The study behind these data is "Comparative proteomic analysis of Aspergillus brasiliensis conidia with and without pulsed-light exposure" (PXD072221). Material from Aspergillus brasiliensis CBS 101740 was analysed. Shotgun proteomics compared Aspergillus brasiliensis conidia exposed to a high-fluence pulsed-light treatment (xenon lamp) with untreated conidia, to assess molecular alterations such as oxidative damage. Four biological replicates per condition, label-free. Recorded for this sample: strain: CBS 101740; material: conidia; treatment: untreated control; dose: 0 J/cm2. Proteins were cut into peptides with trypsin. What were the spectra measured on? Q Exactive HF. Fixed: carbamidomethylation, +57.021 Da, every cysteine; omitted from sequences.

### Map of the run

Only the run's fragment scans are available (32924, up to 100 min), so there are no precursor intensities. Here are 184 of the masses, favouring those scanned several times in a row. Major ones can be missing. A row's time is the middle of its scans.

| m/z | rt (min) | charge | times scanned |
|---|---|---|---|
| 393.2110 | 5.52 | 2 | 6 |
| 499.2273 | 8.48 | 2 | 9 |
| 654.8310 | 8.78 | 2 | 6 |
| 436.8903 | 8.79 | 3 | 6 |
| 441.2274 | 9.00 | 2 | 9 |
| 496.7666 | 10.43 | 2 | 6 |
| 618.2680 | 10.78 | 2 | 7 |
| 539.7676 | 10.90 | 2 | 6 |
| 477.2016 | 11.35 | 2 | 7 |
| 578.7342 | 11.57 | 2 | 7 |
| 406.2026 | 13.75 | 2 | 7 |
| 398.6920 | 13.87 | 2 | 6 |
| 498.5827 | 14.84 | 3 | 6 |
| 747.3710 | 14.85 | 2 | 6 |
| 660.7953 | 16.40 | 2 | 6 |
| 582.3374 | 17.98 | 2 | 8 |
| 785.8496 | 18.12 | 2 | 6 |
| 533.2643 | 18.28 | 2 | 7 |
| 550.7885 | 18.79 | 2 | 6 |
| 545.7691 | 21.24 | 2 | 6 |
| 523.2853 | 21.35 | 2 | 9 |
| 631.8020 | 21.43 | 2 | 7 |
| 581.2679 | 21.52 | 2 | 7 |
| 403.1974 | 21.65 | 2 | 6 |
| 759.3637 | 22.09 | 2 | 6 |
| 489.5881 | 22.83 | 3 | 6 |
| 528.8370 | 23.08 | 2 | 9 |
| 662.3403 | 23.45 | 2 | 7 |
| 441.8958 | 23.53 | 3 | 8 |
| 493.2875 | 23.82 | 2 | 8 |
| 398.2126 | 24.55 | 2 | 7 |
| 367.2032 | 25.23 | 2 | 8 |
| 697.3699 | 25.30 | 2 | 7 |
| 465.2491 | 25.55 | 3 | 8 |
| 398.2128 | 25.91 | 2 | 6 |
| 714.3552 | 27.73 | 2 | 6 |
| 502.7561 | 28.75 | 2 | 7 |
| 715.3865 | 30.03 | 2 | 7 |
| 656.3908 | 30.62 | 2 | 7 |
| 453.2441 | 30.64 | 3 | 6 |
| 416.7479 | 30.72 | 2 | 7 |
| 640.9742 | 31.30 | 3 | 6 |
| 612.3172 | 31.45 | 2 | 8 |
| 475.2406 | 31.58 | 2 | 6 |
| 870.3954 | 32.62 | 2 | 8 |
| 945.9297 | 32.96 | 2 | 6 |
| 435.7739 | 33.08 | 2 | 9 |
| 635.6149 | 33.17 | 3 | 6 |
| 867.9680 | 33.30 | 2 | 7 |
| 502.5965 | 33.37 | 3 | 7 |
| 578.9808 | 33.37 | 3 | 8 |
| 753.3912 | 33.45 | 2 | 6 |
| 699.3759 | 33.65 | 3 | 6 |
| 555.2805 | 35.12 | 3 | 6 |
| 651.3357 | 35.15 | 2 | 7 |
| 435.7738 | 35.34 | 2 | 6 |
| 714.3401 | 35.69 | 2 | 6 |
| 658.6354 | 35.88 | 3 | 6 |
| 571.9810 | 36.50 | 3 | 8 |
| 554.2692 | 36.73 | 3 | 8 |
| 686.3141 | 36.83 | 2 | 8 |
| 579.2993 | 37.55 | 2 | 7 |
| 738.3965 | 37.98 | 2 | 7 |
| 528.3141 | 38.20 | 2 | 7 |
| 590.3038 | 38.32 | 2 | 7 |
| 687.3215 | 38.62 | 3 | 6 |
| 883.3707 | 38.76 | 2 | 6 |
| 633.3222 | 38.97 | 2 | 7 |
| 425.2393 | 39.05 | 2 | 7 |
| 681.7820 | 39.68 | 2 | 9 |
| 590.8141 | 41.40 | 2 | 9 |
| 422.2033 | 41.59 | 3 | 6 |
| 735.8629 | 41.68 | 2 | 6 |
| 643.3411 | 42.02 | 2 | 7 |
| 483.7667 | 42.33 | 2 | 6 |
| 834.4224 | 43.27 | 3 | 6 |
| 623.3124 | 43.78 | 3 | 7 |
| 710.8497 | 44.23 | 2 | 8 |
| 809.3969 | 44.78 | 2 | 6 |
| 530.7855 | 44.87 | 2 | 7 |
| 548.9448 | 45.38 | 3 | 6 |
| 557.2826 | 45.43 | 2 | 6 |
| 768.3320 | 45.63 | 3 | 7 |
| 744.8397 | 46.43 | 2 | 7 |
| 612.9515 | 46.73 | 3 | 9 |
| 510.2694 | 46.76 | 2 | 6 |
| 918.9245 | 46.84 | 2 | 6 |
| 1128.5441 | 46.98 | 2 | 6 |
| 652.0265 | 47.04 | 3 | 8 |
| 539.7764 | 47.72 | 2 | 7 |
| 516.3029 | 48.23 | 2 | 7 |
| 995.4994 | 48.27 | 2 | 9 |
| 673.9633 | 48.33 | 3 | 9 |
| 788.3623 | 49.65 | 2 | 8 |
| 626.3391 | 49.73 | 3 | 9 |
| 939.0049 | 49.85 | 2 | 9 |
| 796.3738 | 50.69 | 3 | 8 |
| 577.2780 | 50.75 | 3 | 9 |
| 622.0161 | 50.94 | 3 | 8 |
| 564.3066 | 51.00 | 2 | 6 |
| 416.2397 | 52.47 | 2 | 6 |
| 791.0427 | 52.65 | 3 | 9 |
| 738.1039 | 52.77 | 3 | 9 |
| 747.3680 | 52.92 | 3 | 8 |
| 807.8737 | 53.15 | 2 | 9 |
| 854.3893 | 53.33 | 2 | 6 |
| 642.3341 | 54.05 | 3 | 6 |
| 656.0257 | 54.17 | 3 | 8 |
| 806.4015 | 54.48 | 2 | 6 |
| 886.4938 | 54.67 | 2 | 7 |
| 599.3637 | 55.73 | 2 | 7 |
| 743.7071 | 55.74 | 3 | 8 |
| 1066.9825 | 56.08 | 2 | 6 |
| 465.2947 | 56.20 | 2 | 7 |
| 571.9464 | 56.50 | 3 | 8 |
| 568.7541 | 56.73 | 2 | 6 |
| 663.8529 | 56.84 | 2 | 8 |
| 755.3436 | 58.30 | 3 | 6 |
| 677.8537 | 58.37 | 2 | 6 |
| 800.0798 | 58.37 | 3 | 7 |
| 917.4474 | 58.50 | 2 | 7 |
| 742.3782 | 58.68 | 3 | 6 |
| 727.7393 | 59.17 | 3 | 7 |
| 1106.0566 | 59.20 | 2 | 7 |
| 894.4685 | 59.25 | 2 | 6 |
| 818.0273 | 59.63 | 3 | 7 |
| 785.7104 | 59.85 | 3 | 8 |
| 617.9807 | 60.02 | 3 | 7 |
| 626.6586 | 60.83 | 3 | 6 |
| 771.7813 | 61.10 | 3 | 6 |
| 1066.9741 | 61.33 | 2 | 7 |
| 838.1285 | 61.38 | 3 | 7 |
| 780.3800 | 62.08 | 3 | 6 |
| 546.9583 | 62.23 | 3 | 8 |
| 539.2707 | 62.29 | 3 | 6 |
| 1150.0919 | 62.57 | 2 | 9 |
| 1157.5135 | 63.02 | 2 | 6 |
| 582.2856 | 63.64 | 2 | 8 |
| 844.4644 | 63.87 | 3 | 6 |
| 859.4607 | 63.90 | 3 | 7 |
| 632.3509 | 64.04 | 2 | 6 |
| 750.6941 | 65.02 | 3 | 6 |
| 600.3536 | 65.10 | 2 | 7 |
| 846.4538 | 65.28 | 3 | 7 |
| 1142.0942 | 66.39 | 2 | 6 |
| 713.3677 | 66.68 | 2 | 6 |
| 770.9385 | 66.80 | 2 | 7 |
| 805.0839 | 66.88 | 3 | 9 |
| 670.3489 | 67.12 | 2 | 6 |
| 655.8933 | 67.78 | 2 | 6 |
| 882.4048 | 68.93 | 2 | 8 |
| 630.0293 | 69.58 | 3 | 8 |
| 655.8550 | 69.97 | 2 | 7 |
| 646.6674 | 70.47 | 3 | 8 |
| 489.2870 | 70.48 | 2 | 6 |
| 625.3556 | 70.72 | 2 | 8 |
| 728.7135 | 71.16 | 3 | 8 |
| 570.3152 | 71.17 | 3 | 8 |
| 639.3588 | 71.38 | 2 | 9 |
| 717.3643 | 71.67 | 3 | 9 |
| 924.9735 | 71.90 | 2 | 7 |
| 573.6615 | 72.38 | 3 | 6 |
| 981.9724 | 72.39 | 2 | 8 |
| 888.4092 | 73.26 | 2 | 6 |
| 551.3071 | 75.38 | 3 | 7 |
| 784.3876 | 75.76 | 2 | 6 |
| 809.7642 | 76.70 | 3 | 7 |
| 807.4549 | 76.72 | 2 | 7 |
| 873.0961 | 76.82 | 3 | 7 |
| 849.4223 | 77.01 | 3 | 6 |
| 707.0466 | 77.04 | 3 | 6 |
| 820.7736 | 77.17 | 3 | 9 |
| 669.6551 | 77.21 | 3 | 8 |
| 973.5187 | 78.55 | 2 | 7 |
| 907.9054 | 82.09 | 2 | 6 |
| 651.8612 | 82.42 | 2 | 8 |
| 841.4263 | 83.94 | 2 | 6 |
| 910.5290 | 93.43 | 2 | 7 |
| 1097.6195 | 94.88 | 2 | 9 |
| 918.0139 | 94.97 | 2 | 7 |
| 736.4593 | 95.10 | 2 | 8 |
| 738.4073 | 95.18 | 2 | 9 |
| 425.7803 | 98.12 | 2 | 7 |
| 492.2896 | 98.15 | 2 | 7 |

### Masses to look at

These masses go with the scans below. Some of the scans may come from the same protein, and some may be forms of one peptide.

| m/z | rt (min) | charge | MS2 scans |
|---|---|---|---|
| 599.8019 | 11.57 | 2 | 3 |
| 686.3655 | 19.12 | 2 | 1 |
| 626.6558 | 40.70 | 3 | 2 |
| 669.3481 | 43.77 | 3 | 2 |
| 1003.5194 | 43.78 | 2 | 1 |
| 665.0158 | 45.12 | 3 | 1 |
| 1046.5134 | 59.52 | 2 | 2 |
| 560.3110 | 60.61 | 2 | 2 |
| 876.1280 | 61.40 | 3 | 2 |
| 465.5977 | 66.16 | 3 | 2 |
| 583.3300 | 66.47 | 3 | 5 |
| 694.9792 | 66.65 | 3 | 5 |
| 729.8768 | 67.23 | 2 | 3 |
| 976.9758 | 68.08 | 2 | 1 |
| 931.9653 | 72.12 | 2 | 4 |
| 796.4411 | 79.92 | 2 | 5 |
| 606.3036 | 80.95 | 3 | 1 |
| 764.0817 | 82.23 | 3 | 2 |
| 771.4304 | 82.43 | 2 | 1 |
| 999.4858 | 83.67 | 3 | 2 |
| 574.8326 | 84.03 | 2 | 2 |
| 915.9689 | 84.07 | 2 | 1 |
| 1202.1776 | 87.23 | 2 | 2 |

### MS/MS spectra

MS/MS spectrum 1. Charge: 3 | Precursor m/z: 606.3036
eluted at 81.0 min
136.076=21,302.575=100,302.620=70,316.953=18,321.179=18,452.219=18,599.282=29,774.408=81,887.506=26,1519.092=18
Peptide: LREFIDLEAMFMSSK (very likely)
Source protein: NmrA-like domain-containing protein (ASPBRDRAFT_208055, A0A1L9UF33)
Interpreted peaks:
y3 321.179
y4 452.219
y5 599.282
b6 774.408
b7 887.506

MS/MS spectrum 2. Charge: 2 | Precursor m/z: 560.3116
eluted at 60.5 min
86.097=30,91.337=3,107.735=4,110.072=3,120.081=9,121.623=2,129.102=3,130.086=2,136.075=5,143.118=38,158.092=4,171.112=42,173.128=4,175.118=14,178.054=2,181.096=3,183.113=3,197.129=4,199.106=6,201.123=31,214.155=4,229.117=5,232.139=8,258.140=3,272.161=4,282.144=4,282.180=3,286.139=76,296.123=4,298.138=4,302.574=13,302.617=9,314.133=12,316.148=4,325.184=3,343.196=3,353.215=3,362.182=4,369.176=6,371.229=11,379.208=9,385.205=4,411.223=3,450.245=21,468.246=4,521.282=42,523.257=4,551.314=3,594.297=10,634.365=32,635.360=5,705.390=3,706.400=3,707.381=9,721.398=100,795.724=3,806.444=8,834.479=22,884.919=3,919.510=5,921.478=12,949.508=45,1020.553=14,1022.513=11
Peptide: VADISLAAFGR (near certain)
Source protein: Adenosylhomocysteinase (ASPBRDRAFT_523937, A0A1L9UR08)
Interpreted peaks:
y1 175.118
y2 232.139
y3 379.208
y4 450.245
y5 521.282
y6 634.365
y7 721.398
y8 834.479
y9 949.508
y10 1020.553
b2 171.112
b3 286.139
y1-NH3 158.092
y3-NH3 362.182
b5-H2O 468.246
a2 143.118
int. IS-CO 173.128
int. IS-H2O 183.113
int. IS 201.123
int. DI 229.117
int. SLA 272.161
int. DIS-H2O 298.138
int. DIS 316.148
int. SLAA 343.196
immonium L/I 86.097
immonium F 120.081

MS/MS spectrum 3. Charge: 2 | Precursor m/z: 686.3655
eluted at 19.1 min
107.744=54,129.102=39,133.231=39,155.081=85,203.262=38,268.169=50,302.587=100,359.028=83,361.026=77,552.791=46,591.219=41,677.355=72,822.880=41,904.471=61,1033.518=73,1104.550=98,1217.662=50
Peptide: GPIAENIKSEASR (very likely)
Source protein: Reticulon-like protein (ASPBRDRAFT_73790, A0A1L9UNV0)
Interpreted peaks:
y6 677.355
y8 904.471
y9 1033.518
y10 1104.550
y10++ 552.791
y11 1217.662
b2 155.081
b3 268.169

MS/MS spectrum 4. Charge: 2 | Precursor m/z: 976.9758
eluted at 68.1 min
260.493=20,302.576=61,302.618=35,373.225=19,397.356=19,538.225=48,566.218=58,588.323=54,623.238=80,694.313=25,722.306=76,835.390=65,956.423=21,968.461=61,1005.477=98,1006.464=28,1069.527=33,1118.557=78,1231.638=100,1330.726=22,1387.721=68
Peptide: [Gln->pyro-Glu]-QTTDHGVLISNTDNWLR (very likely)
Source protein: Catalase (ASPBRDRAFT_130627, A0A1L9UD77)
Interpreted peaks:
y4 588.323
y8 1005.477
y9 1118.557
y10 1231.638
y12 1387.721
b5 566.218
b6 623.238
b7 722.306
b8 835.390
a5 538.225
a7 694.313
precursor-NH3++ 968.461

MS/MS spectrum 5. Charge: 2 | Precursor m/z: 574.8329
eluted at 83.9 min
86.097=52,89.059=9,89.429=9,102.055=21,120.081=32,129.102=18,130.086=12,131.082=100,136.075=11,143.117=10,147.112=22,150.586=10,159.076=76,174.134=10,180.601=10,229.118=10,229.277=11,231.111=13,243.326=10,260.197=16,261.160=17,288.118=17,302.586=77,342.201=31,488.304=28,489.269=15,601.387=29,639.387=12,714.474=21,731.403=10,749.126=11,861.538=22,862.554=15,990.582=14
Peptide: SAEFLLDLLK (near certain)
Source protein: Large ribosomal subunit protein uL22 (ASPBRDRAFT_63028, A0A1L9URT7)
Interpreted peaks:
y1 147.112
y2 260.197
y4 488.304
y5 601.387
y6 714.474
y7 861.538
y8 990.582
b2 159.076
b3 288.118
y1-H2O 129.102
y1-NH3 130.086
a2 131.082
int. LD 229.118
int. FL 261.160
int. LLD 342.201
int. FLLD 489.269
immonium L/I 86.097
immonium E 102.055
immonium F 120.081

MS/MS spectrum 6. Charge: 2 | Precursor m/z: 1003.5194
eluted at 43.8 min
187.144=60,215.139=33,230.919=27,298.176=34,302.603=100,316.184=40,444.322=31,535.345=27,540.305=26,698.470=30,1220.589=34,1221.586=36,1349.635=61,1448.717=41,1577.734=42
Peptide: TITLEVESSDTIDNVKNK (very likely)
Source protein: a variant or close relative of Ubiquitin-like domain-containing protein (ASPBRDRAFT_117870, A0A1L9UX45)
Interpreted peaks:
y11 1220.589
y12 1349.635
y13 1448.717
y14 1577.734
b2 215.139
b3 316.184
b3-H2O 298.176
b5-H2O 540.305
a2 187.144
y11 iso1 1221.586

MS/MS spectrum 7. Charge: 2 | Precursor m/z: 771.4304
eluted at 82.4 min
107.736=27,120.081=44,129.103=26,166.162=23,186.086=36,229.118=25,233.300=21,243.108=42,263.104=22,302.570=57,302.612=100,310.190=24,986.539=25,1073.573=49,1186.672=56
Peptide: GQGILSAADALVEGLK (very likely)
Source protein: RNA helicase (ASPBRDRAFT_42964, A0A1L9UIZ0)
Interpreted peaks:
y10 986.539
y11 1073.573
y12 1186.672
b2 186.086
b3 243.108
y1-H2O 129.103

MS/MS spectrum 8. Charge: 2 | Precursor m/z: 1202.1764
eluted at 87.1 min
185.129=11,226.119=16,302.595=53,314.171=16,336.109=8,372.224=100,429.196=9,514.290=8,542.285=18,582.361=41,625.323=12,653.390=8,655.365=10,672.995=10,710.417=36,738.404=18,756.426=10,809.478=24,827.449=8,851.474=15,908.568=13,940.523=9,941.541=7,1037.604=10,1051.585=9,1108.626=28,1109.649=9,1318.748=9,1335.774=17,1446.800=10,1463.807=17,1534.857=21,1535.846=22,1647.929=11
Peptide: LAEIDLTLAQQVAEVVGAPIPQK (near certain)
Source protein: Catalase (ASPBRDRAFT_130627, A0A1L9UD77)
Interpreted peaks:
y3 372.224
y5 582.361
y6 653.390
y7 710.417
y8 809.478
y9 908.568
y10 1037.604
y11 1108.626
y13 1335.774
y14 1463.807
y15 1534.857
y16 1647.929
b2 185.129
b3 314.171
b5 542.285
b6 655.365
b7 756.426
b9 940.523
y13-NH3 1318.748
y14-NH3 1446.800
b7-H2O 738.404
b8-H2O 851.474
b10-NH3 1051.585
a5 514.290
int. PQ 226.119
int. AEID 429.196

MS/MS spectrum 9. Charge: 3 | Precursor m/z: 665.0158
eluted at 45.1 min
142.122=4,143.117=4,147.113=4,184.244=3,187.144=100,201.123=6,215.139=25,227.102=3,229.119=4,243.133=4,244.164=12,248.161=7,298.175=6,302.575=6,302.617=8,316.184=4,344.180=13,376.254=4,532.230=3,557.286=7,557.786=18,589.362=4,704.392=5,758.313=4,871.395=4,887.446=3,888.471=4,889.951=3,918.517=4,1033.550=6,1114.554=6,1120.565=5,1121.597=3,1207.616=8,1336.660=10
Peptide: TITLEVESSDTIDNVKTK (near certain)
Source protein: a variant or close relative of Ubiquitin-like domain-containing protein (ASPBRDRAFT_117870, A0A1L9UX45)
Interpreted peaks:
y1 147.113
y2 248.161
y3 376.254
y5 589.362
y6 704.392
y8 918.517
y9 1033.550
y11 1207.616
y12 1336.660
y16++ 889.951
b2 215.139
b3 316.184
b3-H2O 298.175
a2 187.144
int. EV-CO 201.123
int. EV 229.119
int. LE 243.133
int. TLE 344.180

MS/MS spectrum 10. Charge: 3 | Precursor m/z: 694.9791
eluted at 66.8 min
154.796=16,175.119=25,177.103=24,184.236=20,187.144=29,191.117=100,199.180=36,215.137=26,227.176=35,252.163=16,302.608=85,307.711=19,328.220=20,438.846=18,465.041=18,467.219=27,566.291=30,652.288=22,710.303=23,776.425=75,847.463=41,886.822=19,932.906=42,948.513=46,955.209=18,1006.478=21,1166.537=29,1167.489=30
Peptide: AFGFELDHCDDPIVYER (near certain)
Source protein: Catalase (ASPBRDRAFT_130627, A0A1L9UD77)
Interpreted peaks:
y1 175.119
y3 467.219
y4 566.291
y6 776.425
y8 1006.478
y10++ 652.288
y15++ 932.906
a2 191.117

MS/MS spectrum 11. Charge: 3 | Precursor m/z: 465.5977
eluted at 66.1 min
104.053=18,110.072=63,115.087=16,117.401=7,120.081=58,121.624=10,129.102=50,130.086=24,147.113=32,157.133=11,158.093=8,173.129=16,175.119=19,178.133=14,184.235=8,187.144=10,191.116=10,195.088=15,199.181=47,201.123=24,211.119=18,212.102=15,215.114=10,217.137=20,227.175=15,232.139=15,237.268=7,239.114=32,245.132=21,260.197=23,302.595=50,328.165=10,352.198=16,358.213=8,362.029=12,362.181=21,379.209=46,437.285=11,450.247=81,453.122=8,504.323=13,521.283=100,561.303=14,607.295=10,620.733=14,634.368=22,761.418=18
Relative to scan 2, the neutral mass is about 275.16 Da heavier. Recurring here: that scan's y1, y2, y3, y4, y5 and y6. Moved by the same mass: scan 2's b3 to 561.303 (b5 here).
Peptide: FKVADISLAAFGR (near certain)
Source protein: Adenosylhomocysteinase (ASPBRDRAFT_523937, A0A1L9UR08)
Interpreted peaks:
y1 175.119
y2 232.139
y3 379.209
y4 450.247
y5 521.283
y6 634.368
b5 561.303
b7 761.418
y1-NH3 158.093
y2-NH3 215.114
y3-NH3 362.181
y7-H2O++ 352.198
b3-NH3 358.213
int. IS-CO 173.129
int. IS 201.123
immonium F 120.081

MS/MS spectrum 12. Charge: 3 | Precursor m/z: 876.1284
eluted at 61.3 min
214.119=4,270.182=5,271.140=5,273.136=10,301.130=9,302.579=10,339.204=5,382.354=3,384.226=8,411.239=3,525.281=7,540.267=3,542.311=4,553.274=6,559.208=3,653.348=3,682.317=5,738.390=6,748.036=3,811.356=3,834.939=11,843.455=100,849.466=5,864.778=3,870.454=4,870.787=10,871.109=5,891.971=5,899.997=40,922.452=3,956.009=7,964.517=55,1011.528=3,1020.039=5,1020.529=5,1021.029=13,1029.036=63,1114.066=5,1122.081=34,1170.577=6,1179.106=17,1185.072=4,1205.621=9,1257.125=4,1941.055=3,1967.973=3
Peptide: LGVNWEELPINRPVCPVLNHNR (near certain)
Source protein: Catalase (ASPBRDRAFT_130627, A0A1L9UD77)
Interpreted peaks:
y4 540.267
y5 653.348
y7 849.466
y10 1205.621
y12++ 738.390
y14++ 843.455
y15++ 899.997
y16++ 964.517
y17++ 1029.036
y18++ 1122.081
y19++ 1179.106
y21++ 1257.125
b3 270.182
b4 384.226
y14-NH3++ 834.939
y16-NH3++ 956.009
y17-H2O++ 1020.039
y19-NH3++ 1170.577
b5-NH3 553.274
b6-NH3 682.317
b7-NH3 811.356
b9-H2O 1020.529
precursor-NH3+++ 870.454
int. VN 214.119
int. GVN 271.140
int. NW-CO 273.136
int. NW 301.130
precursor-NH3+++ iso1 870.787

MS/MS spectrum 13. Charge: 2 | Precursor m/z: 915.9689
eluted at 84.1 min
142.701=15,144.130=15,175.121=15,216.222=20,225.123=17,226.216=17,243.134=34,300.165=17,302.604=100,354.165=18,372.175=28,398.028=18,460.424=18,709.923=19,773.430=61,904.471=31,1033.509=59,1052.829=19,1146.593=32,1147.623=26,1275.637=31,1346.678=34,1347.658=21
Peptide: EIELAEIEMPGLMSIR (near certain)
Source protein: Adenosylhomocysteinase (ASPBRDRAFT_523937, A0A1L9UR08)
Interpreted peaks:
y1 175.121
y7 773.430
y8 904.471
y9 1033.509
y10 1146.593
y11 1275.637
y12 1346.678
b2 243.134
b3 372.175
b2-H2O 225.123
b3-H2O 354.165

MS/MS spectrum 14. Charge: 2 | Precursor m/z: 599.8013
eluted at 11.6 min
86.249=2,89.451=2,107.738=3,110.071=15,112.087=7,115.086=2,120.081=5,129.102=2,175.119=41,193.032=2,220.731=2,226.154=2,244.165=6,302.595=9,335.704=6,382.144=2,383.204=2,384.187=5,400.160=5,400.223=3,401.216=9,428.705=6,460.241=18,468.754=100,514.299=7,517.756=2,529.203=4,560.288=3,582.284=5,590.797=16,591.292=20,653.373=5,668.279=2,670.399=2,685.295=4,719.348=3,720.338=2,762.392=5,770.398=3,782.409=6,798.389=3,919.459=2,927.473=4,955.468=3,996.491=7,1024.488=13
Peptide: FDHERIPER (near certain)
Source protein: Catalase (ASPBRDRAFT_130627, A0A1L9UD77)
Interpreted peaks:
y1 175.119
y3 401.216
y4 514.299
y5 670.399
y5++ 335.704
y6++ 400.223
y7++ 468.754
b3 400.160
b4 529.203
b5 685.295
b6 798.389
b8 1024.488
y3-H2O 383.204
y3-NH3 384.187
y5-NH3 653.373
y6-NH3 782.409
y7-NH3 919.459
y7-NH3++ 460.241
y8-NH3++ 517.756
b3-H2O 382.144
b5-NH3 668.279
a6 770.398
a8 996.491
precursor-H2O++ 590.797
precursor-NH3++ 591.292
immonium H 110.071
immonium R-NH3 112.087
immonium F 120.081

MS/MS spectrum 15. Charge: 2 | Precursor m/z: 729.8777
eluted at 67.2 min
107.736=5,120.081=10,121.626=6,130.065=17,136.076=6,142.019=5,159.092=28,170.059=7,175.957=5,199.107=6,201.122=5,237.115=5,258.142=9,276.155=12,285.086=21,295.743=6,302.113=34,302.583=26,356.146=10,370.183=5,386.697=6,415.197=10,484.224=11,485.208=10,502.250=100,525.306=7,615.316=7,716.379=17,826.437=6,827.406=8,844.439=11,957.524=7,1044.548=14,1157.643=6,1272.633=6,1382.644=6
Peptide: WDLSIQTIPEEK (near certain)
Source protein: Catalase (ASPBRDRAFT_130627, A0A1L9UD77)
Interpreted peaks:
y2 276.155
y4 502.250
y6 716.379
y7 844.439
y8 957.524
y9 1044.548
y10 1157.643
b2 302.113
b3 415.197
b5 615.316
y2-H2O 258.142
int. LS 201.122
int. PEE 356.146
immonium W 159.092

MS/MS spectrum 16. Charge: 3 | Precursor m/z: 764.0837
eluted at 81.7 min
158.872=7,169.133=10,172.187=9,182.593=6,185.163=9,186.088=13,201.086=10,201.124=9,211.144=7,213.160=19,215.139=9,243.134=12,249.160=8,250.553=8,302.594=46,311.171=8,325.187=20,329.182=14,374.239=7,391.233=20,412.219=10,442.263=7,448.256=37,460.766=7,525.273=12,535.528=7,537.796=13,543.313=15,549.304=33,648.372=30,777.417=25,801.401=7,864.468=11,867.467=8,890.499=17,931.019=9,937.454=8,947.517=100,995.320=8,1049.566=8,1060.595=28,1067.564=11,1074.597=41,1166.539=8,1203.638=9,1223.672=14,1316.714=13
Peptide: LSQLTPVQAEYLGLEVTGPFK (near certain)
Source protein: Adenosylhomocysteinase (ASPBRDRAFT_523937, A0A1L9UR08)
Interpreted peaks:
y3 391.233
y4 448.256
y5 549.304
y6 648.372
y7 777.417
y8 890.499
y9 947.517
y10 1060.595
y11 1223.672
b2 201.124
b3 329.182
b4 442.263
b5 543.313
b10 1067.564
b3-H2O 311.171
b10-H2O 1049.566
int. AE 201.086
int. LT 215.139
int. LE 243.134
int. PVQ 325.187

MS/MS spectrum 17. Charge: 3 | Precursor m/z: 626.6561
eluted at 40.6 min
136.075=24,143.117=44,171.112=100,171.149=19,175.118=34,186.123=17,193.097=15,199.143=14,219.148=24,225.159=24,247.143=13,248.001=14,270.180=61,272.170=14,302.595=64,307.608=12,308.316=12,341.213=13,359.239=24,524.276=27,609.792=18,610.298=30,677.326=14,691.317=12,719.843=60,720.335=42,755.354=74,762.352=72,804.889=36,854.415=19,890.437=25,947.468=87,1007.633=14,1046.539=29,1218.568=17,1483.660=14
Peptide: VAVVAGYGDVGKGCADALR (near certain)
Source protein: Adenosylhomocysteinase (ASPBRDRAFT_523937, A0A1L9UR08)
Interpreted peaks:
y1 175.118
y3 359.239
y7 762.352
y8 890.437
y9 947.468
y10 1046.539
y12 1218.568
y12++ 609.792
y13++ 691.317
y14++ 719.843
y15++ 755.354
y16++ 804.889
y17++ 854.415
b2 171.112
b3 270.180
a2 143.117
int. VV-CO 171.149
int. GK 186.123
int. VV 199.143
immonium Y 136.075

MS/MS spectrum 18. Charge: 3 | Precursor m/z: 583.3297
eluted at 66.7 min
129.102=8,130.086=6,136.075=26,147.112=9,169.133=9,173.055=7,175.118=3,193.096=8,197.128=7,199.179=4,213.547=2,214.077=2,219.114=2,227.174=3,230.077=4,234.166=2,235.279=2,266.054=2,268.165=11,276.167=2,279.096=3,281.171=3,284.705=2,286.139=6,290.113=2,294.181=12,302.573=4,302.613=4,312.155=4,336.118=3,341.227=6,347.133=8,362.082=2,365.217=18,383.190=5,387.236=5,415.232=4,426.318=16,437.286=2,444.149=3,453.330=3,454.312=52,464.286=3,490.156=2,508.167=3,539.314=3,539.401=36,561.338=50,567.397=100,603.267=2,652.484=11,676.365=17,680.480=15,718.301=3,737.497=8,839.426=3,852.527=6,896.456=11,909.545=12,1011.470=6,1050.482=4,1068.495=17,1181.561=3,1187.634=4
Peptide: RIAIIIGDGYDPVAFK (near certain)
Source protein: Catalase (ASPBRDRAFT_130627, A0A1L9UD77)
Interpreted peaks:
y1 147.112
y2 294.181
y3 365.217
y4 464.286
y5 561.338
y5++ 281.171
y6 676.365
y7 839.426
y8 896.456
y9 1011.470
y10 1068.495
b3 341.227
b4 454.312
b5 567.397
b6 680.480
b7 737.497
b8 852.527
b9 909.545
b11 1187.634
y1-H2O 129.102
y1-NH3 130.086
y2-H2O 276.167
y10-H2O 1050.482
b4-NH3 437.286
a4 426.318
a5 539.401
a6 652.484
int. PV-CO 169.133
int. GD 173.055
int. PV 197.128
int. II-CO 199.179
int. AF 219.114
int. II 227.174
int. GDG 230.077
int. PVA 268.165
int. YD 279.096
int. IGD 286.139
int. DPV 312.155
int. DGY 336.118
int. DPVA 383.190
int. PVAF 415.232
immonium Y 136.075

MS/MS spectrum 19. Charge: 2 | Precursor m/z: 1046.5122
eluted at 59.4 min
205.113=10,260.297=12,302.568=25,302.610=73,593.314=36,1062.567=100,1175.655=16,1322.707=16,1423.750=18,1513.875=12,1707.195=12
Peptide: STM[Oxidation]FDATFIPGGPHVETLR (toss-up)
Source protein: Catalase (ASPBRDRAFT_130627, A0A1L9UD77), if the peptide is right
Interpreted peaks:
y10 1062.567
y11 1175.655
y12 1322.707
y13 1423.750

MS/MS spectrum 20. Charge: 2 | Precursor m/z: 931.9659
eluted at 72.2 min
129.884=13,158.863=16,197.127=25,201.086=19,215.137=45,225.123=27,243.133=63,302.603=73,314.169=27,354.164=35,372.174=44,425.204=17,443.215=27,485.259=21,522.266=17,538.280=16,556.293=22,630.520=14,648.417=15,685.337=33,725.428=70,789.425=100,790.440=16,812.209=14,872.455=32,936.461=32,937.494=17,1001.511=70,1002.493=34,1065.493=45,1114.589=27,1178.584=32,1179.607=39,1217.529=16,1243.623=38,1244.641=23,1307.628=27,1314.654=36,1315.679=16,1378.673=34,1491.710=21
Relative to scan 13, this peptide measures about 31.99 Da heavier. Recurring here: scan 13's b2 and b3. Shifted by that mass: scan 13's y8 to 936.461, y9 to 1065.493, y10 to 1178.584, y11 to 1307.628, y12 to 1378.673.
Peptide: EIELAEIEM[Oxidation]PGLM[Oxidation]SIR (near certain)
Source protein: Adenosylhomocysteinase (ASPBRDRAFT_523937, A0A1L9UR08)
Interpreted peaks:
y4 522.266
y7 789.425
y8 936.461
y9 1065.493
y10 1178.584
y11 1307.628
y12 1378.673
b2 243.133
b3 372.174
b4 485.259
b5 556.293
b6 685.337
y7-CH4SO 725.428
y9-CH4SO 1001.511
y10-CH4SO 1114.589
y11-CH4SO 1243.623
b2-H2O 225.123
b3-H2O 354.164
b5-H2O 538.280
a2 215.137
int. AE 201.086
int. ELA 314.169
int. ELAE 443.215

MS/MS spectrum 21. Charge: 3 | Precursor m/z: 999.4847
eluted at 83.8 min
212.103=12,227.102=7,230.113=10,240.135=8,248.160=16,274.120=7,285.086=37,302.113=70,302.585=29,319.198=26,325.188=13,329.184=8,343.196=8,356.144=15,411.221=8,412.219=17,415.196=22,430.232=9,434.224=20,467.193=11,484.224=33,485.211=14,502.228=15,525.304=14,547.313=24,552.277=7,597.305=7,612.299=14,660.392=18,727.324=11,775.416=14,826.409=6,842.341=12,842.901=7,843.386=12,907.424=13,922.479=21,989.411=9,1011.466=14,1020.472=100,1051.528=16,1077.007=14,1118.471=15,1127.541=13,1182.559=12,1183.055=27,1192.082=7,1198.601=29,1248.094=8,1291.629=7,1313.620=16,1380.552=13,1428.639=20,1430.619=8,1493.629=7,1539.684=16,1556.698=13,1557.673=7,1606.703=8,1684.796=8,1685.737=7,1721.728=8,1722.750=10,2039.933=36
Against scan 15, this peptide measures about 1537.69 Da heavier. The peaks in common include scan 15's b2 and b3. Moved by the same mass: scan 15's y4 to 2039.933 (y17 here).
Peptide: WDLSIQTIPEEKQDDFEFDILDATK (near certain)
Source protein: Catalase (ASPBRDRAFT_130627, A0A1L9UD77)
Interpreted peaks:
y2 248.160
y3 319.198
y4 434.224
y5 547.313
y6 660.392
y7 775.416
y8 922.479
y9 1051.528
y10 1198.601
y11 1313.620
y12 1428.639
y13 1556.698
y14 1684.796
y14++ 842.901
y15++ 907.424
y17 2039.933
y17++ 1020.472
y18++ 1077.007
y19++ 1127.541
y21++ 1248.094
y22++ 1291.629
b2 302.113
b3 415.196
b4 502.228
y13-NH3 1539.684
y17-H2O++ 1011.466
y20-H2O++ 1182.559
y20-NH3++ 1183.055
b4-H2O 484.224
b5-H2O 597.305
b7-H2O 826.409
a2 274.120
int. QT-H2O 212.103
int. PE 227.102
int. QT 230.113
int. IQT-H2O 325.188
int. SIQ 329.184
int. IQT 343.196
int. PEE 356.144
int. PEEKQ 612.299
int. PEEKQD 727.324

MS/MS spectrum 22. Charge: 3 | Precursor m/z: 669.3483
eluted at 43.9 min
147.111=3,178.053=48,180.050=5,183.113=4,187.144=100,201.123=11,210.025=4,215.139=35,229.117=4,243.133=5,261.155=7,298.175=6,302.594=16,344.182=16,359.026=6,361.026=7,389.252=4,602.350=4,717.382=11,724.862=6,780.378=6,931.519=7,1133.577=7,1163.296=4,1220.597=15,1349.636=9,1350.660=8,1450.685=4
Same neutral mass as scan 6, in a different charge state and at about the same time. Shared peaks include scan 6's b2, y11 and y12.
Peptide: TITLEVESSDTIDNVKNK (near certain)
Source protein: a variant or close relative of Ubiquitin-like domain-containing protein (ASPBRDRAFT_117870, A0A1L9UX45)
Interpreted peaks:
y1 147.111
y2 261.155
y3 389.252
y6 717.382
y8 931.519
y10 1133.577
y11 1220.597
y12 1349.636
y13++ 724.862
b2 215.139
y14-H2O++ 780.378
b3-H2O 298.175
a2 187.144
int. EV-CO 201.123
int. EV 229.117
int. LE 243.133
int. TLE 344.182

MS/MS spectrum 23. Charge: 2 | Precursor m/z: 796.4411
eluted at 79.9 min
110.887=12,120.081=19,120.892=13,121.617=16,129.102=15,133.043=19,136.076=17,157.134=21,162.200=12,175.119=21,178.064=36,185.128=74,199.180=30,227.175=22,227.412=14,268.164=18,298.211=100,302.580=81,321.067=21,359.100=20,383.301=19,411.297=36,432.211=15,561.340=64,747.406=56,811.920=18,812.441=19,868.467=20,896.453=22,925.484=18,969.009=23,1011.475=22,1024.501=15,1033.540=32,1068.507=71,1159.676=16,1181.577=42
Against scan 18, the neutral mass is about 156.10 Da lighter. Shared peaks include that scan's y5, y8, y9 and y10. Moved by the same mass: that scan's b3 to 185.128 (b2 here), b4 to 298.211 (b3 here), b5 to 411.297 (b4 here).
Peptide: IAIIIGDGYDPVAFK (near certain)
Source protein: Catalase (ASPBRDRAFT_130627, A0A1L9UD77)
Interpreted peaks:
y5 561.340
y8 896.453
y9 1011.475
y10 1068.507
y11 1181.577
b2 185.128
b3 298.211
b4 411.297
y1-H2O 129.102
a2 157.134
a4 383.301
int. II-CO 199.180
int. II 227.175
int. PVA 268.164
immonium F 120.081
immonium Y 136.076

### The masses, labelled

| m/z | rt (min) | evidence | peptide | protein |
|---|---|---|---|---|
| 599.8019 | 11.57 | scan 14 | FDHERIPER | Catalase (A0A1L9UD77) |
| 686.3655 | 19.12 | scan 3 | GPIAENIKSEASR | Reticulon-like protein (A0A1L9UNV0) |
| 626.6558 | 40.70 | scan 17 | VAVVAGYGDVGKGCADALR | Adenosylhomocysteinase (A0A1L9UR08) |
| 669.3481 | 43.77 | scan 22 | TITLEVESSDTIDNVKNK | a variant or close relative of Ubiquitin-like domain-containing protein (A0A1L9UX45) |
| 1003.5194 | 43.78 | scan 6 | TITLEVESSDTIDNVKNK | a variant or close relative of Ubiquitin-like domain-containing protein (A0A1L9UX45) |
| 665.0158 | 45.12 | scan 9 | TITLEVESSDTIDNVKTK | a variant or close relative of Ubiquitin-like domain-containing protein (A0A1L9UX45) |
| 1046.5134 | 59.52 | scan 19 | STM[Oxidation]FDATFIPGGPHVETLR (uncertain) | Catalase (A0A1L9UD77), if the peptide is right |
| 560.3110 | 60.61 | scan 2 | VADISLAAFGR | Adenosylhomocysteinase (A0A1L9UR08) |
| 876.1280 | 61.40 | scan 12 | LGVNWEELPINRPVCPVLNHNR | Catalase (A0A1L9UD77) |
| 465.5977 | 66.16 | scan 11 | FKVADISLAAFGR | Adenosylhomocysteinase (A0A1L9UR08) |
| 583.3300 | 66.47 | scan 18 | RIAIIIGDGYDPVAFK | Catalase (A0A1L9UD77) |
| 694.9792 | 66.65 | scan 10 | AFGFELDHCDDPIVYER | Catalase (A0A1L9UD77) |
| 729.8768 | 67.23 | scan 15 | WDLSIQTIPEEK | Catalase (A0A1L9UD77) |
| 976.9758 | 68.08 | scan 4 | [Gln->pyro-Glu]-QTTDHGVLISNTDNWLR | Catalase (A0A1L9UD77) |
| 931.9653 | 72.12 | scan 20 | EIELAEIEM[Oxidation]PGLM[Oxidation]SIR | Adenosylhomocysteinase (A0A1L9UR08) |
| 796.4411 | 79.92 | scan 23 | IAIIIGDGYDPVAFK | Catalase (A0A1L9UD77) |
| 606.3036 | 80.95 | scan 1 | LREFIDLEAMFMSSK | NmrA-like domain-containing protein (A0A1L9UF33) |
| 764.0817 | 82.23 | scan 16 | LSQLTPVQAEYLGLEVTGPFK | Adenosylhomocysteinase (A0A1L9UR08) |
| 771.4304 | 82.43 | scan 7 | GQGILSAADALVEGLK | RNA helicase (A0A1L9UIZ0) |
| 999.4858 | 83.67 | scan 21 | WDLSIQTIPEEKQDDFEFDILDATK | Catalase (A0A1L9UD77) |
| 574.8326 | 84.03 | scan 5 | SAEFLLDLLK | Large ribosomal subunit protein uL22 (A0A1L9URT7) |
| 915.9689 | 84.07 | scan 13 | EIELAEIEMPGLMSIR | Adenosylhomocysteinase (A0A1L9UR08) |
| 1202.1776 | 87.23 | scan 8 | LAEIDLTLAQQVAEVVGAPIPQK | Catalase (A0A1L9UD77) |

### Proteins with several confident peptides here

- Scans 2, 11, 13, 16, 17 and 20: 5 peptides of Adenosylhomocysteinase (ASPBRDRAFT_523937, A0A1L9UR08). These scans cover residues 8-20, 22-37, 218-236 and 423-443 of its 449 residues.
- Scans 4, 8, 10, 12, 14, 15, 18, 21 and 23: 9 peptides of Catalase (ASPBRDRAFT_130627, A0A1L9UD77). These scans cover residues 42-58, 82-90, 299-323, 388-409, 488-504, 510-532 and 561-576 of its 748 residues. Scan 19 may belong here too.
- Scans 6, 9 and 22: 2 peptides of Ubiquitin-like domain-containing protein (ASPBRDRAFT_117870, A0A1L9UX45) or of its close relatives.